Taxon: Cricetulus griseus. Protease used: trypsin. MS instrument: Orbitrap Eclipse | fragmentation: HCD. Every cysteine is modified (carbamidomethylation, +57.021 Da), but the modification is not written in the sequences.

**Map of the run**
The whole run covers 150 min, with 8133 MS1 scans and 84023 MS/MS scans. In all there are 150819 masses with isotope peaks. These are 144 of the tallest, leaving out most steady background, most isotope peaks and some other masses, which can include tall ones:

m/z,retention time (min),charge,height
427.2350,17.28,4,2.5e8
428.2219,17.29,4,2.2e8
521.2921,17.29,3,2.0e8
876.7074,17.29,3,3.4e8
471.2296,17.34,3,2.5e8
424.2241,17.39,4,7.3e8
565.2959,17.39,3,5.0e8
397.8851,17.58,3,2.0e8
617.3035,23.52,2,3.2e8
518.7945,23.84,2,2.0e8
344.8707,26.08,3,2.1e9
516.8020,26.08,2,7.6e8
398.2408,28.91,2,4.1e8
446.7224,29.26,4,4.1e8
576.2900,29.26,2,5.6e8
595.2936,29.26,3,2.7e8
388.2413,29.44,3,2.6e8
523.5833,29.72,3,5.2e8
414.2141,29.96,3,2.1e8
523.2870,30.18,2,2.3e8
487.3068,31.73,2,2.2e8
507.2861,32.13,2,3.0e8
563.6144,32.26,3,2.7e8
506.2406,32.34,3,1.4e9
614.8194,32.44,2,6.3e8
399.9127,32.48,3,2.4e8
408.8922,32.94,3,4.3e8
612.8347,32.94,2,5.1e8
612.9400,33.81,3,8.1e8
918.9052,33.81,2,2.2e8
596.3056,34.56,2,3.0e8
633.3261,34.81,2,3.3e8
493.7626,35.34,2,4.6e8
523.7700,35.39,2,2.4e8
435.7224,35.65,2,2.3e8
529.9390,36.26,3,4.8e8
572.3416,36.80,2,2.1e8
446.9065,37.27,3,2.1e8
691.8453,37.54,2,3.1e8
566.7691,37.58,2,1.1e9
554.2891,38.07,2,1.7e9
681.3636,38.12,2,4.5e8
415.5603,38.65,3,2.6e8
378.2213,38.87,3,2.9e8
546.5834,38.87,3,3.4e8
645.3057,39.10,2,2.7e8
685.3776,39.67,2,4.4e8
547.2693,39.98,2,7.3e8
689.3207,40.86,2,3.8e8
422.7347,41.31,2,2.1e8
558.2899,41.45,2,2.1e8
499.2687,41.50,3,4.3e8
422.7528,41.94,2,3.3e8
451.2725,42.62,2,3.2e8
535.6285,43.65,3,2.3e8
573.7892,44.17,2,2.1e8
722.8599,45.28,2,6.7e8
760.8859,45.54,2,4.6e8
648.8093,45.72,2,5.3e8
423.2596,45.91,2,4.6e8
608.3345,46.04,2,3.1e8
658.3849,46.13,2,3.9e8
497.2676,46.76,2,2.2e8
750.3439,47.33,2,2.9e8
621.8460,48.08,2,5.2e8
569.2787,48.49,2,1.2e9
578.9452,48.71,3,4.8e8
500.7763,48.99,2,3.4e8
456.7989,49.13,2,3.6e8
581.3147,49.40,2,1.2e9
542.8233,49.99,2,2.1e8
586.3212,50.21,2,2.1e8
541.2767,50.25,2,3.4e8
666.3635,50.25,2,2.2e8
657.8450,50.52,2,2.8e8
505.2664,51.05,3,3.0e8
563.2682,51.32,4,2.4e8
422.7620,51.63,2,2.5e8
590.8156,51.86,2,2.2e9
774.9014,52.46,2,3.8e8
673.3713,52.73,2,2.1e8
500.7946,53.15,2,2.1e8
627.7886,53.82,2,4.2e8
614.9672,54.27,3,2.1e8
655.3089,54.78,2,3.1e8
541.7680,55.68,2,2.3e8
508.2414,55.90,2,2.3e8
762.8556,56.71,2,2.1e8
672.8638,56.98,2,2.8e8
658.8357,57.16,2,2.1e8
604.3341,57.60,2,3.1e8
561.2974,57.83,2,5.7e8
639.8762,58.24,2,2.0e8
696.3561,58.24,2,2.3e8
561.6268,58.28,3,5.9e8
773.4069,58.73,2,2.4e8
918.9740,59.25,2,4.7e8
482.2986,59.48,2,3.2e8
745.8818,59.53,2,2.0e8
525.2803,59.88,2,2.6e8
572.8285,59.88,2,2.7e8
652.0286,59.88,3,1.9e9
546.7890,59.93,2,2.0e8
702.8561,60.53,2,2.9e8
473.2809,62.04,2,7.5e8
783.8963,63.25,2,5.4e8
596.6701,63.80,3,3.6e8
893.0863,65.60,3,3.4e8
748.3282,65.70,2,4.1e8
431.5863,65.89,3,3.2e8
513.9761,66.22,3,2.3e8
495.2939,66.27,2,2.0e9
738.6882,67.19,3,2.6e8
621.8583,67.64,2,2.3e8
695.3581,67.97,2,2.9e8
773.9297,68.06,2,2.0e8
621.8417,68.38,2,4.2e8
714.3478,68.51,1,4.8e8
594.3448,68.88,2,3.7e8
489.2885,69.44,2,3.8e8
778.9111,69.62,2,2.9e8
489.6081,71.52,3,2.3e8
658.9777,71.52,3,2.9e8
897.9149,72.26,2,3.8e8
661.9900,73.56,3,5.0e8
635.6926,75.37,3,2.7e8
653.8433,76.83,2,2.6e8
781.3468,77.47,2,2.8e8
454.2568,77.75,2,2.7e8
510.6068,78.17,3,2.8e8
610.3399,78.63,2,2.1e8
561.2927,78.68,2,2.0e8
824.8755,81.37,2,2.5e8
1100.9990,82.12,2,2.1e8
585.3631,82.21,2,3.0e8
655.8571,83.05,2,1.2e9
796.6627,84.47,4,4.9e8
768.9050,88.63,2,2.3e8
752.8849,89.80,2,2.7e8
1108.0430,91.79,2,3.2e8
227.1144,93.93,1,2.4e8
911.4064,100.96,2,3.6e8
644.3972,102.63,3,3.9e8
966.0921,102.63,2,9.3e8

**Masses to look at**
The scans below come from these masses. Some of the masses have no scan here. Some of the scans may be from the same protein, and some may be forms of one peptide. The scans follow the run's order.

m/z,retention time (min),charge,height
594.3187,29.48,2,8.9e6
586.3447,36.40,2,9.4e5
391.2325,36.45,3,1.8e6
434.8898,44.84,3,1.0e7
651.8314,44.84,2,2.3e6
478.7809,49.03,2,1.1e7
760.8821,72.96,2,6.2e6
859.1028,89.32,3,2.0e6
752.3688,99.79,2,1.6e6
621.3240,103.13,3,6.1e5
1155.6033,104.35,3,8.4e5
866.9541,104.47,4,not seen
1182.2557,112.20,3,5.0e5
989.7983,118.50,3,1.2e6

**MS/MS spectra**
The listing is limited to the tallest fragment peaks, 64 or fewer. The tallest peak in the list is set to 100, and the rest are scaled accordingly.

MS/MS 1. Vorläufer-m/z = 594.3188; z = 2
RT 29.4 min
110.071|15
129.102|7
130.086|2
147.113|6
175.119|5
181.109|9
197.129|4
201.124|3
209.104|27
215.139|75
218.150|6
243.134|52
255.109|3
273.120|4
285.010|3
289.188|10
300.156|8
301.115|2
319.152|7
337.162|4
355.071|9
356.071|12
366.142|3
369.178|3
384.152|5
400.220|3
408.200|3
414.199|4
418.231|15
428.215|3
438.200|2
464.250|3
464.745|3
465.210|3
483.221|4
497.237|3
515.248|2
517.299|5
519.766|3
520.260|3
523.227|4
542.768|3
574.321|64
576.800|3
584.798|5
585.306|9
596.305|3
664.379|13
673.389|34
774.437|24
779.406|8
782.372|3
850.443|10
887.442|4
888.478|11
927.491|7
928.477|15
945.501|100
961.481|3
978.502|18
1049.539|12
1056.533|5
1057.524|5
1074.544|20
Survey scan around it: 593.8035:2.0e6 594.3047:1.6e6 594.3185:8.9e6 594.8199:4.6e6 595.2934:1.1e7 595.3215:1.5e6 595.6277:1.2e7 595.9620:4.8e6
Best candidate: LEGNTVGVEAAK
ID confidence: 99%
Interpreted peaks: 129.102 -> y1-H2O, 130.086 -> y1-NH3, 147.113 -> y1, 201.124 -> y2-NH3, 215.139 -> a2, 218.150 -> y2, 243.134 -> b2, 255.109 -> internal GNT-H2O, 273.120 -> internal GNT, 289.188 -> y3, 300.156 -> b3, 301.115 -> internal EGN, 400.220 -> y4-H2O, 414.199 -> b4, 418.231 -> y4, 464.250 -> y10-H2O++, 464.745 -> y10-NH3++, 497.237 -> b5-H2O, 515.248 -> b5, 517.299 -> y5, 574.321 -> y6, 596.305 -> b6-H2O, 673.389 -> y7, 774.437 -> y8, 888.478 -> y9, 927.491 -> y10-H2O, 928.477 -> y10-NH3, 945.501 -> y10, 1056.533 -> y11-H2O, 1057.524 -> y11-NH3, 1074.544 -> y11

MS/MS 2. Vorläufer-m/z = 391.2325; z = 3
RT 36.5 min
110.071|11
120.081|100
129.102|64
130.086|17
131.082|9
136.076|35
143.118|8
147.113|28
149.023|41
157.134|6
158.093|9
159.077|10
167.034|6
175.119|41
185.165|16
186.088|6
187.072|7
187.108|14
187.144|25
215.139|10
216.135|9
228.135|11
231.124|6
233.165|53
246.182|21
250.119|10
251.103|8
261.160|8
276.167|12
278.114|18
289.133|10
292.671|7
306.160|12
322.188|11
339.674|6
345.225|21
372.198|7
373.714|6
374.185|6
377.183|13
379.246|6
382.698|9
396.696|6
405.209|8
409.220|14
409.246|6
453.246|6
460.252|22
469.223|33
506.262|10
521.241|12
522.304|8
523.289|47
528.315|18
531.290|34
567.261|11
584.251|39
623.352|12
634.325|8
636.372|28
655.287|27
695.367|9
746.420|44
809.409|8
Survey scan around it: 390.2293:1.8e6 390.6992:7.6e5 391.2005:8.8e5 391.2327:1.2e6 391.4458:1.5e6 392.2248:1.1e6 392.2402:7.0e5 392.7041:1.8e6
Best candidate: SKGAIAIADAVR
ID confidence: 90%
Interpreted peaks: 158.093 -> y1-NH3, 175.119 -> y1, 216.135 -> b2, 345.225 -> y3, 460.252 -> y4, 528.315 -> b6, 531.290 -> y5

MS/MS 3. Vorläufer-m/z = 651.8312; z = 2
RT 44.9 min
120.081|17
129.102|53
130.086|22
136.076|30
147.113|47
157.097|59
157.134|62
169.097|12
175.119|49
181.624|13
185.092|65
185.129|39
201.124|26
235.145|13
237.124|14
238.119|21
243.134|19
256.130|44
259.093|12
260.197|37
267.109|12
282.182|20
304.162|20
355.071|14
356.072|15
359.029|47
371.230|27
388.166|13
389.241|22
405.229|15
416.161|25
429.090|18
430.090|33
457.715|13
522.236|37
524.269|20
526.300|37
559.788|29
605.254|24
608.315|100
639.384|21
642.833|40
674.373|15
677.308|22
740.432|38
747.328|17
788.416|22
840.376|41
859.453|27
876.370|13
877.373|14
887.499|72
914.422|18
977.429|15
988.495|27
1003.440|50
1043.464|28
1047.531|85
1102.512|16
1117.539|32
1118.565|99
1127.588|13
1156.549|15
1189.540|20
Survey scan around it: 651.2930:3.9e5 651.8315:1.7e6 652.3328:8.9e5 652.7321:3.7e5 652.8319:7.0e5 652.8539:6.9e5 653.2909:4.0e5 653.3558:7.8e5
Best candidate: SPACFTLHELK
ID confidence: 99%
Interpreted peaks: 120.081 -> Imm-F, 129.102 -> y1-H2O, 130.086 -> y1-NH3, 147.113 -> y1, 157.097 -> a2, 169.097 -> internal PA, 185.092 -> b2, 238.119 -> b3-H2O, 243.134 -> internal EL, 256.130 -> b3, 260.197 -> y2, 267.109 -> internal HE, 371.230 -> y3-H2O, 388.166 -> a4, 389.241 -> y3, 416.161 -> b4, 457.715 -> b8++, 522.236 -> b9++, 524.269 -> y8++, 526.300 -> y4, 559.788 -> y9++, 608.315 -> y10++, 639.384 -> y5, 740.432 -> y6, 887.499 -> y7, 914.422 -> b8, 1043.464 -> b9, 1047.531 -> y8, 1118.565 -> y9, 1156.549 -> b10

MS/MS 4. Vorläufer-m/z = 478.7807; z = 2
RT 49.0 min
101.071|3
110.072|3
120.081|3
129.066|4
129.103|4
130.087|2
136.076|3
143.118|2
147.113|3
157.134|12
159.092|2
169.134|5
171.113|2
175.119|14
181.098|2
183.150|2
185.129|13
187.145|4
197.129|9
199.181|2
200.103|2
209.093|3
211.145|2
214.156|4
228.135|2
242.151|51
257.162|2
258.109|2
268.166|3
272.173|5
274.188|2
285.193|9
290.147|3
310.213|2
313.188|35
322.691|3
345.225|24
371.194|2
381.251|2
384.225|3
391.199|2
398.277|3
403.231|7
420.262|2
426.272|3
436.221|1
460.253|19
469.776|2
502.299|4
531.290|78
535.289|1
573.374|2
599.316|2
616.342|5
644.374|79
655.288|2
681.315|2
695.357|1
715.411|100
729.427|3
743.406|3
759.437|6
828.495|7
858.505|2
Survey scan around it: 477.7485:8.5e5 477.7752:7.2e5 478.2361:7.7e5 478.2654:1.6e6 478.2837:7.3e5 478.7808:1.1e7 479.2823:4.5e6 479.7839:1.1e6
Against scan 2, this peptide measures about 215.13 Da lighter. The peaks in common include that scan's y1, y3, y4 and y5. Shifted by that mass: that scan's b6 to 313.188 (b4 here).
Best candidate: GAIAIADAVR
ID confidence: 99%
Interpreted peaks: 101.071 -> a2, 129.066 -> b2, 143.118 -> internal AV-CO, 157.134 -> internal AI-CO, 171.113 -> internal AV, 175.119 -> y1, 185.129 -> internal AI, 214.156 -> a3, 242.151 -> b3, 257.162 -> y2-NH3, 258.109 -> internal ADA, 274.188 -> y2, 285.193 -> a4, 313.188 -> b4, 322.691 -> y6++, 345.225 -> y3, 371.194 -> internal AIAD, 398.277 -> a5, 426.272 -> b5, 460.253 -> y4, 469.776 -> precursor-H2O++, 531.290 -> y5, 644.374 -> y6, 715.411 -> y7, 828.495 -> y8
Probably co-isolated: EPLNVLDR, 2+, precursor 478.27. Ions: 290.147 -> y2, 403.231 -> y3, 502.299 -> y4, 616.342 -> y5, 729.427 -> y6

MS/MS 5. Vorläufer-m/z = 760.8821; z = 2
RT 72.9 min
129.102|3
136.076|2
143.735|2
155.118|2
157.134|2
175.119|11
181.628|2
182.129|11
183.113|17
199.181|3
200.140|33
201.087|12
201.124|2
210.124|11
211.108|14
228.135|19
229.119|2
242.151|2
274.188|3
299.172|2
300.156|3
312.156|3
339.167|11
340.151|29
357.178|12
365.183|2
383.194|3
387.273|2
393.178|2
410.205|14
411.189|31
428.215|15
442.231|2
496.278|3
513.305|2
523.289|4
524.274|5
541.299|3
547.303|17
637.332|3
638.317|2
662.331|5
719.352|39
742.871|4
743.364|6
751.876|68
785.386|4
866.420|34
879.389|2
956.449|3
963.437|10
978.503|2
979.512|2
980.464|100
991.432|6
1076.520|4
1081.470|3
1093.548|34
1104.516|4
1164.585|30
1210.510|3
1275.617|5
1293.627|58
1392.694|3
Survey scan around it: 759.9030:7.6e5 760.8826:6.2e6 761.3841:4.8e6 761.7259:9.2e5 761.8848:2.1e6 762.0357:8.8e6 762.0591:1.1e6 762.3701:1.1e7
Best candidate: QVEAINFGDCLVR
ID confidence: 99%
Interpreted peaks: 175.119 -> y1, 200.140 -> a2, 201.087 -> internal EA, 201.124 -> internal VE-CO, 210.124 -> b2-H2O, 211.108 -> b2-NH3, 228.135 -> b2, 229.119 -> internal VE, 274.188 -> y2, 299.172 -> internal AIN, 300.156 -> internal VEA, 339.167 -> b3-H2O, 340.151 -> b3-NH3, 357.178 -> b3, 387.273 -> y3, 410.205 -> b4-H2O, 411.189 -> b4-NH3, 428.215 -> b4, 513.305 -> a5, 523.289 -> b5-H2O, 524.274 -> b5-NH3, 541.299 -> b5, 547.303 -> y4, 637.332 -> b6-H2O, 638.317 -> b6-NH3, 662.331 -> y5, 719.352 -> y6, 751.876 -> precursor-H2O++, 785.386 -> b7-NH3, 866.420 -> y7, 956.449 -> b9-H2O, 963.437 -> y8-NH3, 980.464 -> y8, 1076.520 -> y9-NH3, 1093.548 -> y9, 1164.585 -> y10, 1275.617 -> y11-H2O, 1293.627 -> y11, 1392.694 -> y12

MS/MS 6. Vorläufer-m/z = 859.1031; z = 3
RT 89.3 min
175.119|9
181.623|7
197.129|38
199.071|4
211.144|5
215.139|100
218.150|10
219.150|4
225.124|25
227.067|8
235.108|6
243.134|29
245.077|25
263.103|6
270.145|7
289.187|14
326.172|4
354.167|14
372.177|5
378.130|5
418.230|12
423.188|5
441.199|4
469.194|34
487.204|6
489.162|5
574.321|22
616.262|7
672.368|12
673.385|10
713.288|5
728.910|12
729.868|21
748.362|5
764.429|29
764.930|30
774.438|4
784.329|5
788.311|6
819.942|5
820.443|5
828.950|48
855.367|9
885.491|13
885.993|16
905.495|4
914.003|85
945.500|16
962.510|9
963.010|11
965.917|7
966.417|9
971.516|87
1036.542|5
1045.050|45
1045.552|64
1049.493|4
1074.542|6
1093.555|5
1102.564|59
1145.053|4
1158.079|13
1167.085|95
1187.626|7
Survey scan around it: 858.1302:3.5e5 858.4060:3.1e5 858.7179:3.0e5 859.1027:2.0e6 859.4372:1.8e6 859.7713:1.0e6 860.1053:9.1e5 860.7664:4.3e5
Relative to scan 1, this peptide measures about 1387.66 Da heavier. Shared peaks include scan 1's y2, y3, y4, y6, y7, y8, y10 and y11.
Best candidate: EIEDFDGLEALRLEGNTVGVEAAK
ID confidence: 99%
Interpreted peaks: 215.139 -> a2, 218.150 -> y2, 225.124 -> b2-H2O, 227.067 -> internal ED-H2O, 235.108 -> internal DF-CO, 243.134 -> b2, 245.077 -> internal ED, 263.103 -> internal DF, 289.187 -> y3, 354.167 -> b3-H2O, 372.177 -> b3, 378.130 -> internal DFD, 418.230 -> y4, 469.194 -> b4-H2O, 487.204 -> b4, 574.321 -> y6, 616.262 -> b5-H2O, 672.368 -> y13++, 673.385 -> y7, 728.910 -> y14++, 764.429 -> y15++, 764.930 -> y15++ iso1, 774.438 -> y8, 788.311 -> b7-H2O, 819.942 -> y16-H2O++, 820.443 -> y16-NH3++, 828.950 -> y16++, 885.491 -> y17++, 885.993 -> y17++ iso1, 905.495 -> y18-NH3++, 914.003 -> y18++, 945.500 -> y10, 962.510 -> y19-H2O++, 963.010 -> y19-NH3++, 971.516 -> y19++, 1036.542 -> y20-NH3++, 1045.050 -> y20++, 1045.552 -> y20++ iso1, 1074.542 -> y11, 1093.555 -> y21-H2O++, 1102.564 -> y21++, 1158.079 -> y22-H2O++, 1167.085 -> y22++, 1187.626 -> y12

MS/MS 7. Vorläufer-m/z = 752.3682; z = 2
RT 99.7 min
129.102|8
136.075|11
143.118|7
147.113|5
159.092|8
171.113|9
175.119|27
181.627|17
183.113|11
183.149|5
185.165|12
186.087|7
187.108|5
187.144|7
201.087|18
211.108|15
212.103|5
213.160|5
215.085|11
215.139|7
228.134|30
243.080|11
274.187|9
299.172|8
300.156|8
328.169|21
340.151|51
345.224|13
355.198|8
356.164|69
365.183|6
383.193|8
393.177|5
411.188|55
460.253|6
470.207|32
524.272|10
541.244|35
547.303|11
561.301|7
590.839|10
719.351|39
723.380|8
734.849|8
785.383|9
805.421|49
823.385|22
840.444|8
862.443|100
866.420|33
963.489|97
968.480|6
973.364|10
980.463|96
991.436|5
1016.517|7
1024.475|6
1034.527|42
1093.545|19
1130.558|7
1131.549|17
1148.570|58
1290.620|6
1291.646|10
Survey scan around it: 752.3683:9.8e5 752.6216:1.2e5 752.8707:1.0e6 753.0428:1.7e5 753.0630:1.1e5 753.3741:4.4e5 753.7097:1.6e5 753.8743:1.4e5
Against scan 5, this peptide measures about 17.03 Da lighter. The peaks in common include that scan's y1, y2, y4, y6, y7, y8 and y9. Shifted by that mass: that scan's b2 to 211.108, b3 to 340.151, b4 to 411.188, b5 to 524.272.
Best candidate: (-17.03)-QVEAINFGDCLVR
ID confidence: 99%
Interpreted peaks: 175.119 -> y1, 183.113 -> a2, 211.108 -> b2, 274.187 -> y2, 299.172 -> internal AIN, 300.156 -> internal VEA, 340.151 -> b3, 383.193 -> a4, 393.177 -> b4-H2O, 411.188 -> b4, 524.272 -> b5, 547.303 -> y4, 719.351 -> y6, 785.383 -> b7, 866.420 -> y7, 980.463 -> y8, 1093.545 -> y9

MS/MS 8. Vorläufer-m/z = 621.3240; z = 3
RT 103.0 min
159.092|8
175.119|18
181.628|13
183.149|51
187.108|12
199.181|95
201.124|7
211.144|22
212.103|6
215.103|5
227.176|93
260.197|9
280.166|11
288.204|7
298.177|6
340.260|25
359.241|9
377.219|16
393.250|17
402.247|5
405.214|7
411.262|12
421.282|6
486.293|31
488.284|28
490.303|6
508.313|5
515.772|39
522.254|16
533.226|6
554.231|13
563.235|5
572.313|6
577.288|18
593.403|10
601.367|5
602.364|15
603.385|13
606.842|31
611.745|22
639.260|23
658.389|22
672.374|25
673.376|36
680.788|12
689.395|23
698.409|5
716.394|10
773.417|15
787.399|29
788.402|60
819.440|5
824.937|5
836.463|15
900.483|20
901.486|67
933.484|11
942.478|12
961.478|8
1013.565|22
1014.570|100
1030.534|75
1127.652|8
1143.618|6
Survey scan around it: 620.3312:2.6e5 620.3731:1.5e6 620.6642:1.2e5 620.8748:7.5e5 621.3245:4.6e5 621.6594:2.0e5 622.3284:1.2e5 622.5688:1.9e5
Best candidate: DVIKEIEDFDGLEALR
ID confidence: 90%
Interpreted peaks: 175.119 -> y1, 187.108 -> a2, 215.103 -> b2, 288.204 -> y2, 359.241 -> y3, 488.284 -> y4, 601.367 -> y5, 658.389 -> y6, 698.409 -> b6, 773.417 -> y7, 942.478 -> b8
Probably co-isolated: LLLIDWPELK, 2+, precursor 620.37. Ions: 227.176 -> b2, 260.197 -> y2, 340.260 -> b3, 486.293 -> y4, 672.374 -> y5, 787.399 -> y6, 900.483 -> y7, 1013.565 -> y8

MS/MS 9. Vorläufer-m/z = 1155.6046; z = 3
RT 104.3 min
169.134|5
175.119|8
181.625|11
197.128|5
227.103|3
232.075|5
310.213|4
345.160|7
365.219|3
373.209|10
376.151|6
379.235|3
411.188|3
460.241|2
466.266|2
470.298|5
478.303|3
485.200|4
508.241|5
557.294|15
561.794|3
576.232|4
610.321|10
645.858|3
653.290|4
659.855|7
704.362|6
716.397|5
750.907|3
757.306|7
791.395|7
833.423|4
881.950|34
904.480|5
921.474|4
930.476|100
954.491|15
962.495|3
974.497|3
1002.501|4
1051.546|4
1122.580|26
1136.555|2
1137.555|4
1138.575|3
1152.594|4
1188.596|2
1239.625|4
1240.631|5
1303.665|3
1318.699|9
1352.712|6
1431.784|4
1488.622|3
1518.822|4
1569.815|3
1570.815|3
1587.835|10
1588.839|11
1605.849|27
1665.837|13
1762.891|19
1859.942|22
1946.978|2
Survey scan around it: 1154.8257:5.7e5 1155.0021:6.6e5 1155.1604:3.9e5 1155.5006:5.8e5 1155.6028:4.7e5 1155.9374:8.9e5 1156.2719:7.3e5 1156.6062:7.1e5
Best candidate: KILDPNSGEPAPVLSSPPPTDLSTFLSFPSPEK
ID confidence: 99%
Interpreted peaks: 169.134 -> b3-H2O++, 197.128 -> internal PV, 227.103 -> internal EP, 310.213 -> internal PVL, 365.219 -> internal PAPV, 373.209 -> y3, 411.188 -> internal PPTD, 460.241 -> y4, 470.298 -> b4, 478.303 -> internal PAPVL, 485.200 -> internal PNSGE, 508.241 -> internal PPPTD, 557.294 -> y5, 561.794 -> b11++, 610.321 -> b12++, 659.855 -> b13++, 704.362 -> y6, 716.397 -> b14++, 750.907 -> b15-H2O++, 791.395 -> y7, 833.423 -> y15++, 881.950 -> y16++, 904.480 -> y8, 921.474 -> y17-H2O++, 930.476 -> y17++, 954.491 -> b9, 1051.546 -> b10, 1122.580 -> b11, 1152.594 -> y10, 1239.625 -> y11, 1240.631 -> y11 iso1, 1318.699 -> b13, 1352.712 -> y12, 1431.784 -> b14, 1518.822 -> b15, 1587.835 -> b16-H2O, 1588.839 -> b16-H2O iso1, 1605.849 -> b16, 1665.837 -> y15, 1762.891 -> y16, 1859.942 -> y17, 1946.978 -> y18

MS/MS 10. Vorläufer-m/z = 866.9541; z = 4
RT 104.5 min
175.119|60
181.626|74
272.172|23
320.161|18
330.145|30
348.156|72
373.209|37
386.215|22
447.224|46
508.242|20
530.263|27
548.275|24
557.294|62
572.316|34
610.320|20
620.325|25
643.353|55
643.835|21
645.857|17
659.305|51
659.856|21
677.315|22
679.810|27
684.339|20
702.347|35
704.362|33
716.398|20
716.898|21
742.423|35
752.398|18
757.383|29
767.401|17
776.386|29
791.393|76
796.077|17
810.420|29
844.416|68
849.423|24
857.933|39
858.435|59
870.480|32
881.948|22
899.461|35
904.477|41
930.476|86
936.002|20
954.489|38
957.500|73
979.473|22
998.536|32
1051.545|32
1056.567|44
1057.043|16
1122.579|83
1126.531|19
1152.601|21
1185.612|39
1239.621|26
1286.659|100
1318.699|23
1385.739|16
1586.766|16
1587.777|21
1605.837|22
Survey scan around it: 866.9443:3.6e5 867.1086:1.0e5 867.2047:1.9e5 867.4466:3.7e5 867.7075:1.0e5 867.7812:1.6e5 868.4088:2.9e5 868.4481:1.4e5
Same neutral mass as scan 9, at another charge and at about the same time. Recurring here: scan 9's y5, y6, y7, y8, y10, y11, y16++ and y17++.
Best candidate: KILDPNSGEPAPVLSSPPPTDLSTFLSFPSPEK
ID confidence: 99%
Interpreted peaks: 373.209 -> y3, 508.242 -> internal PPPTD, 557.294 -> y5, 610.320 -> b12++, 659.856 -> b13++, 704.362 -> y6, 716.398 -> b14++, 716.898 -> b14++ iso1, 776.386 -> y14-NH3++, 791.393 -> y7, 881.948 -> y16++, 904.477 -> y8, 930.476 -> y17++, 954.489 -> b9, 1051.545 -> b10, 1057.043 -> b21++, 1122.579 -> b11, 1152.601 -> y10, 1239.621 -> y11, 1318.699 -> b13, 1605.837 -> b16
Probably co-isolated: DGLTQSDKDTLDSLLQQVASVNPR, 3+, precursor 867.45. Ions: 175.119 -> y1, 272.172 -> y2, 386.215 -> y3, 572.316 -> y5, 643.353 -> y6, 742.423 -> y7, 870.480 -> y8, 998.536 -> y9

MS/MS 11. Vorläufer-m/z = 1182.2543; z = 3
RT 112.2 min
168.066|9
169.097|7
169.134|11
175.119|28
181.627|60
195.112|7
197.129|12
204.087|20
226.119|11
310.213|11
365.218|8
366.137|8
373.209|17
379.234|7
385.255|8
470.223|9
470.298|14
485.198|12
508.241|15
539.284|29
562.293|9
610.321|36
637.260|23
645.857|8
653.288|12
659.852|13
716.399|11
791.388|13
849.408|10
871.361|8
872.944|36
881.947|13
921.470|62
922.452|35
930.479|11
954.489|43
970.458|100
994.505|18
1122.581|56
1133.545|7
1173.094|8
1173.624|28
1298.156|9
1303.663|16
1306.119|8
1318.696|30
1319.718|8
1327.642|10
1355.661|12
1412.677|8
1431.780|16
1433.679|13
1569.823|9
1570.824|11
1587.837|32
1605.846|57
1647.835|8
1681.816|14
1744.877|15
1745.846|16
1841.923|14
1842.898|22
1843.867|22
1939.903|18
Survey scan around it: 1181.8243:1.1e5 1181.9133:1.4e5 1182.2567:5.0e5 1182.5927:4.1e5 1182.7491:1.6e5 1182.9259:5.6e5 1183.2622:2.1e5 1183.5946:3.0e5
Relative to scan 9, the neutral mass is about 79.95 Da heavier. Shared peaks include that scan's b11, b12++, b13, b13++, b14, b14++, b16 and y3. Moved by the same mass, divided by the ion's charge: scan 9's y7 to 871.361, y17 to 1939.903, y17++ to 970.458.
Best candidate: KILDPNSGEPAPVLSSPPPTDLSTFLSFPS(+79.97)PEK
ID confidence: 85%
Interpreted peaks: 169.097 -> internal PA, 169.134 -> b3-H2O++, 195.112 -> internal PP, 197.129 -> internal PV, 310.213 -> internal PVL, 365.218 -> internal PAPV, 373.209 -> y3, 470.298 -> b4, 485.198 -> internal PNSGE, 508.241 -> internal PPPTD, 539.284 -> y5-H3PO4, 610.321 -> b12++, 637.260 -> y5, 659.852 -> b13++, 716.399 -> b14++, 871.361 -> y7, 872.944 -> y16-H3PO4++, 921.470 -> y17-H3PO4++, 954.489 -> b9, 970.458 -> y17++, 1122.581 -> b11, 1318.696 -> b13, 1431.780 -> b14, 1587.837 -> b16-H2O, 1605.846 -> b16, 1647.835 -> y15-H3PO4, 1744.877 -> y16-H3PO4, 1841.923 -> y17-H3PO4, 1939.903 -> y17

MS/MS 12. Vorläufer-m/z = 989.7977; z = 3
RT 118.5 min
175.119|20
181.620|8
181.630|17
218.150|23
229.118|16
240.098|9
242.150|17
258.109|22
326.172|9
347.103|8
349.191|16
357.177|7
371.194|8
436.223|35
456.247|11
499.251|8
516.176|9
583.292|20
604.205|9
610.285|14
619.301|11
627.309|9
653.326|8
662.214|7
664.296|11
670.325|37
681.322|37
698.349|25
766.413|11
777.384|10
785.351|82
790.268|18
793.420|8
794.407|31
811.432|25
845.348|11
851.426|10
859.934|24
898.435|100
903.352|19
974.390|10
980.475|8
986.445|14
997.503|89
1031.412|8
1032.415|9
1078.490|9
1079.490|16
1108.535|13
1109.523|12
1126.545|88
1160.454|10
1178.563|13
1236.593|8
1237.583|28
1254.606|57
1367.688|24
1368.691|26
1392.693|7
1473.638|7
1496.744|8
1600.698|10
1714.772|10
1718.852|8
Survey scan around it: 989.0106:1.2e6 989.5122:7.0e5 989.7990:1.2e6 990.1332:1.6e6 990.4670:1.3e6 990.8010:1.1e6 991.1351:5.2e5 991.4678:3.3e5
Best candidate: LDLNGNALGEEGCEQLQEVLDSFSMAK
ID confidence: 99%
Interpreted peaks: 218.150 -> y2, 229.118 -> b2, 240.098 -> internal EQ-H2O, 242.150 -> internal QL, 258.109 -> internal EQ, 347.103 -> internal EGC, 349.191 -> y3, 357.177 -> internal QEV, 371.194 -> internal EQL, 436.223 -> y4, 456.247 -> b4, 499.251 -> y9++, 583.292 -> y5, 610.285 -> b6-NH3, 627.309 -> b6, 670.325 -> y6, 681.322 -> b7-NH3, 698.349 -> b7, 785.351 -> y7, 793.420 -> b8-H2O, 794.407 -> b8-NH3, 811.432 -> b8, 851.426 -> b9-NH3, 898.435 -> y8, 980.475 -> b10-NH3, 997.503 -> b10, 1108.535 -> b11-H2O, 1109.523 -> b11-NH3, 1126.545 -> b11, 1236.593 -> y11-H2O, 1237.583 -> y11-NH3, 1254.606 -> y11, 1367.688 -> y12, 1368.691 -> y12 iso1, 1600.698 -> b15

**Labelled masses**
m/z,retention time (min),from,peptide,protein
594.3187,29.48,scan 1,LEGNTVGVEAAK,Rangap1
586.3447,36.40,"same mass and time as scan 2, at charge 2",SKGAIAIADAVR,Rangap1
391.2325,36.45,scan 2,SKGAIAIADAVR,Rangap1
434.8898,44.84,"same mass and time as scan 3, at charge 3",SPACFTLHELK,Rangap1
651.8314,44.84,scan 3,SPACFTLHELK,Rangap1
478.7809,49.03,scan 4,GAIAIADAVR,Rangap1
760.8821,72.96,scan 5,QVEAINFGDCLVR,Rangap1
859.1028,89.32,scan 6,EIEDFDGLEALRLEGNTVGVEAAK,Rangap1
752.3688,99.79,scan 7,(-17.03)-QVEAINFGDCLVR,Rangap1
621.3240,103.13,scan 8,DVIKEIEDFDGLEALR,Rangap1
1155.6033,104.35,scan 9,KILDPNSGEPAPVLSSPPPTDLSTFLSFPSPEK,Rangap1
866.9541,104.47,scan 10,KILDPNSGEPAPVLSSPPPTDLSTFLSFPSPEK,Rangap1
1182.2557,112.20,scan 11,KILDPNSGEPAPVLSSPPPTDLSTFLSFPS(+79.97)PEK,Rangap1
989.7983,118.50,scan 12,LDLNGNALGEEGCEQLQEVLDSFSMAK,Rangap1

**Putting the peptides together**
- Scans 1, 2, 3, 4, 5, 6, 7, 8, 9, 10, 11 and 12: 9 peptides of Ran GTPase-activating protein 1 (Rangap1, A0A9J7FLS2). These scans cover residues 40-67, 138-148, 265-289, 326-352 and 412-444 of its 586 residues.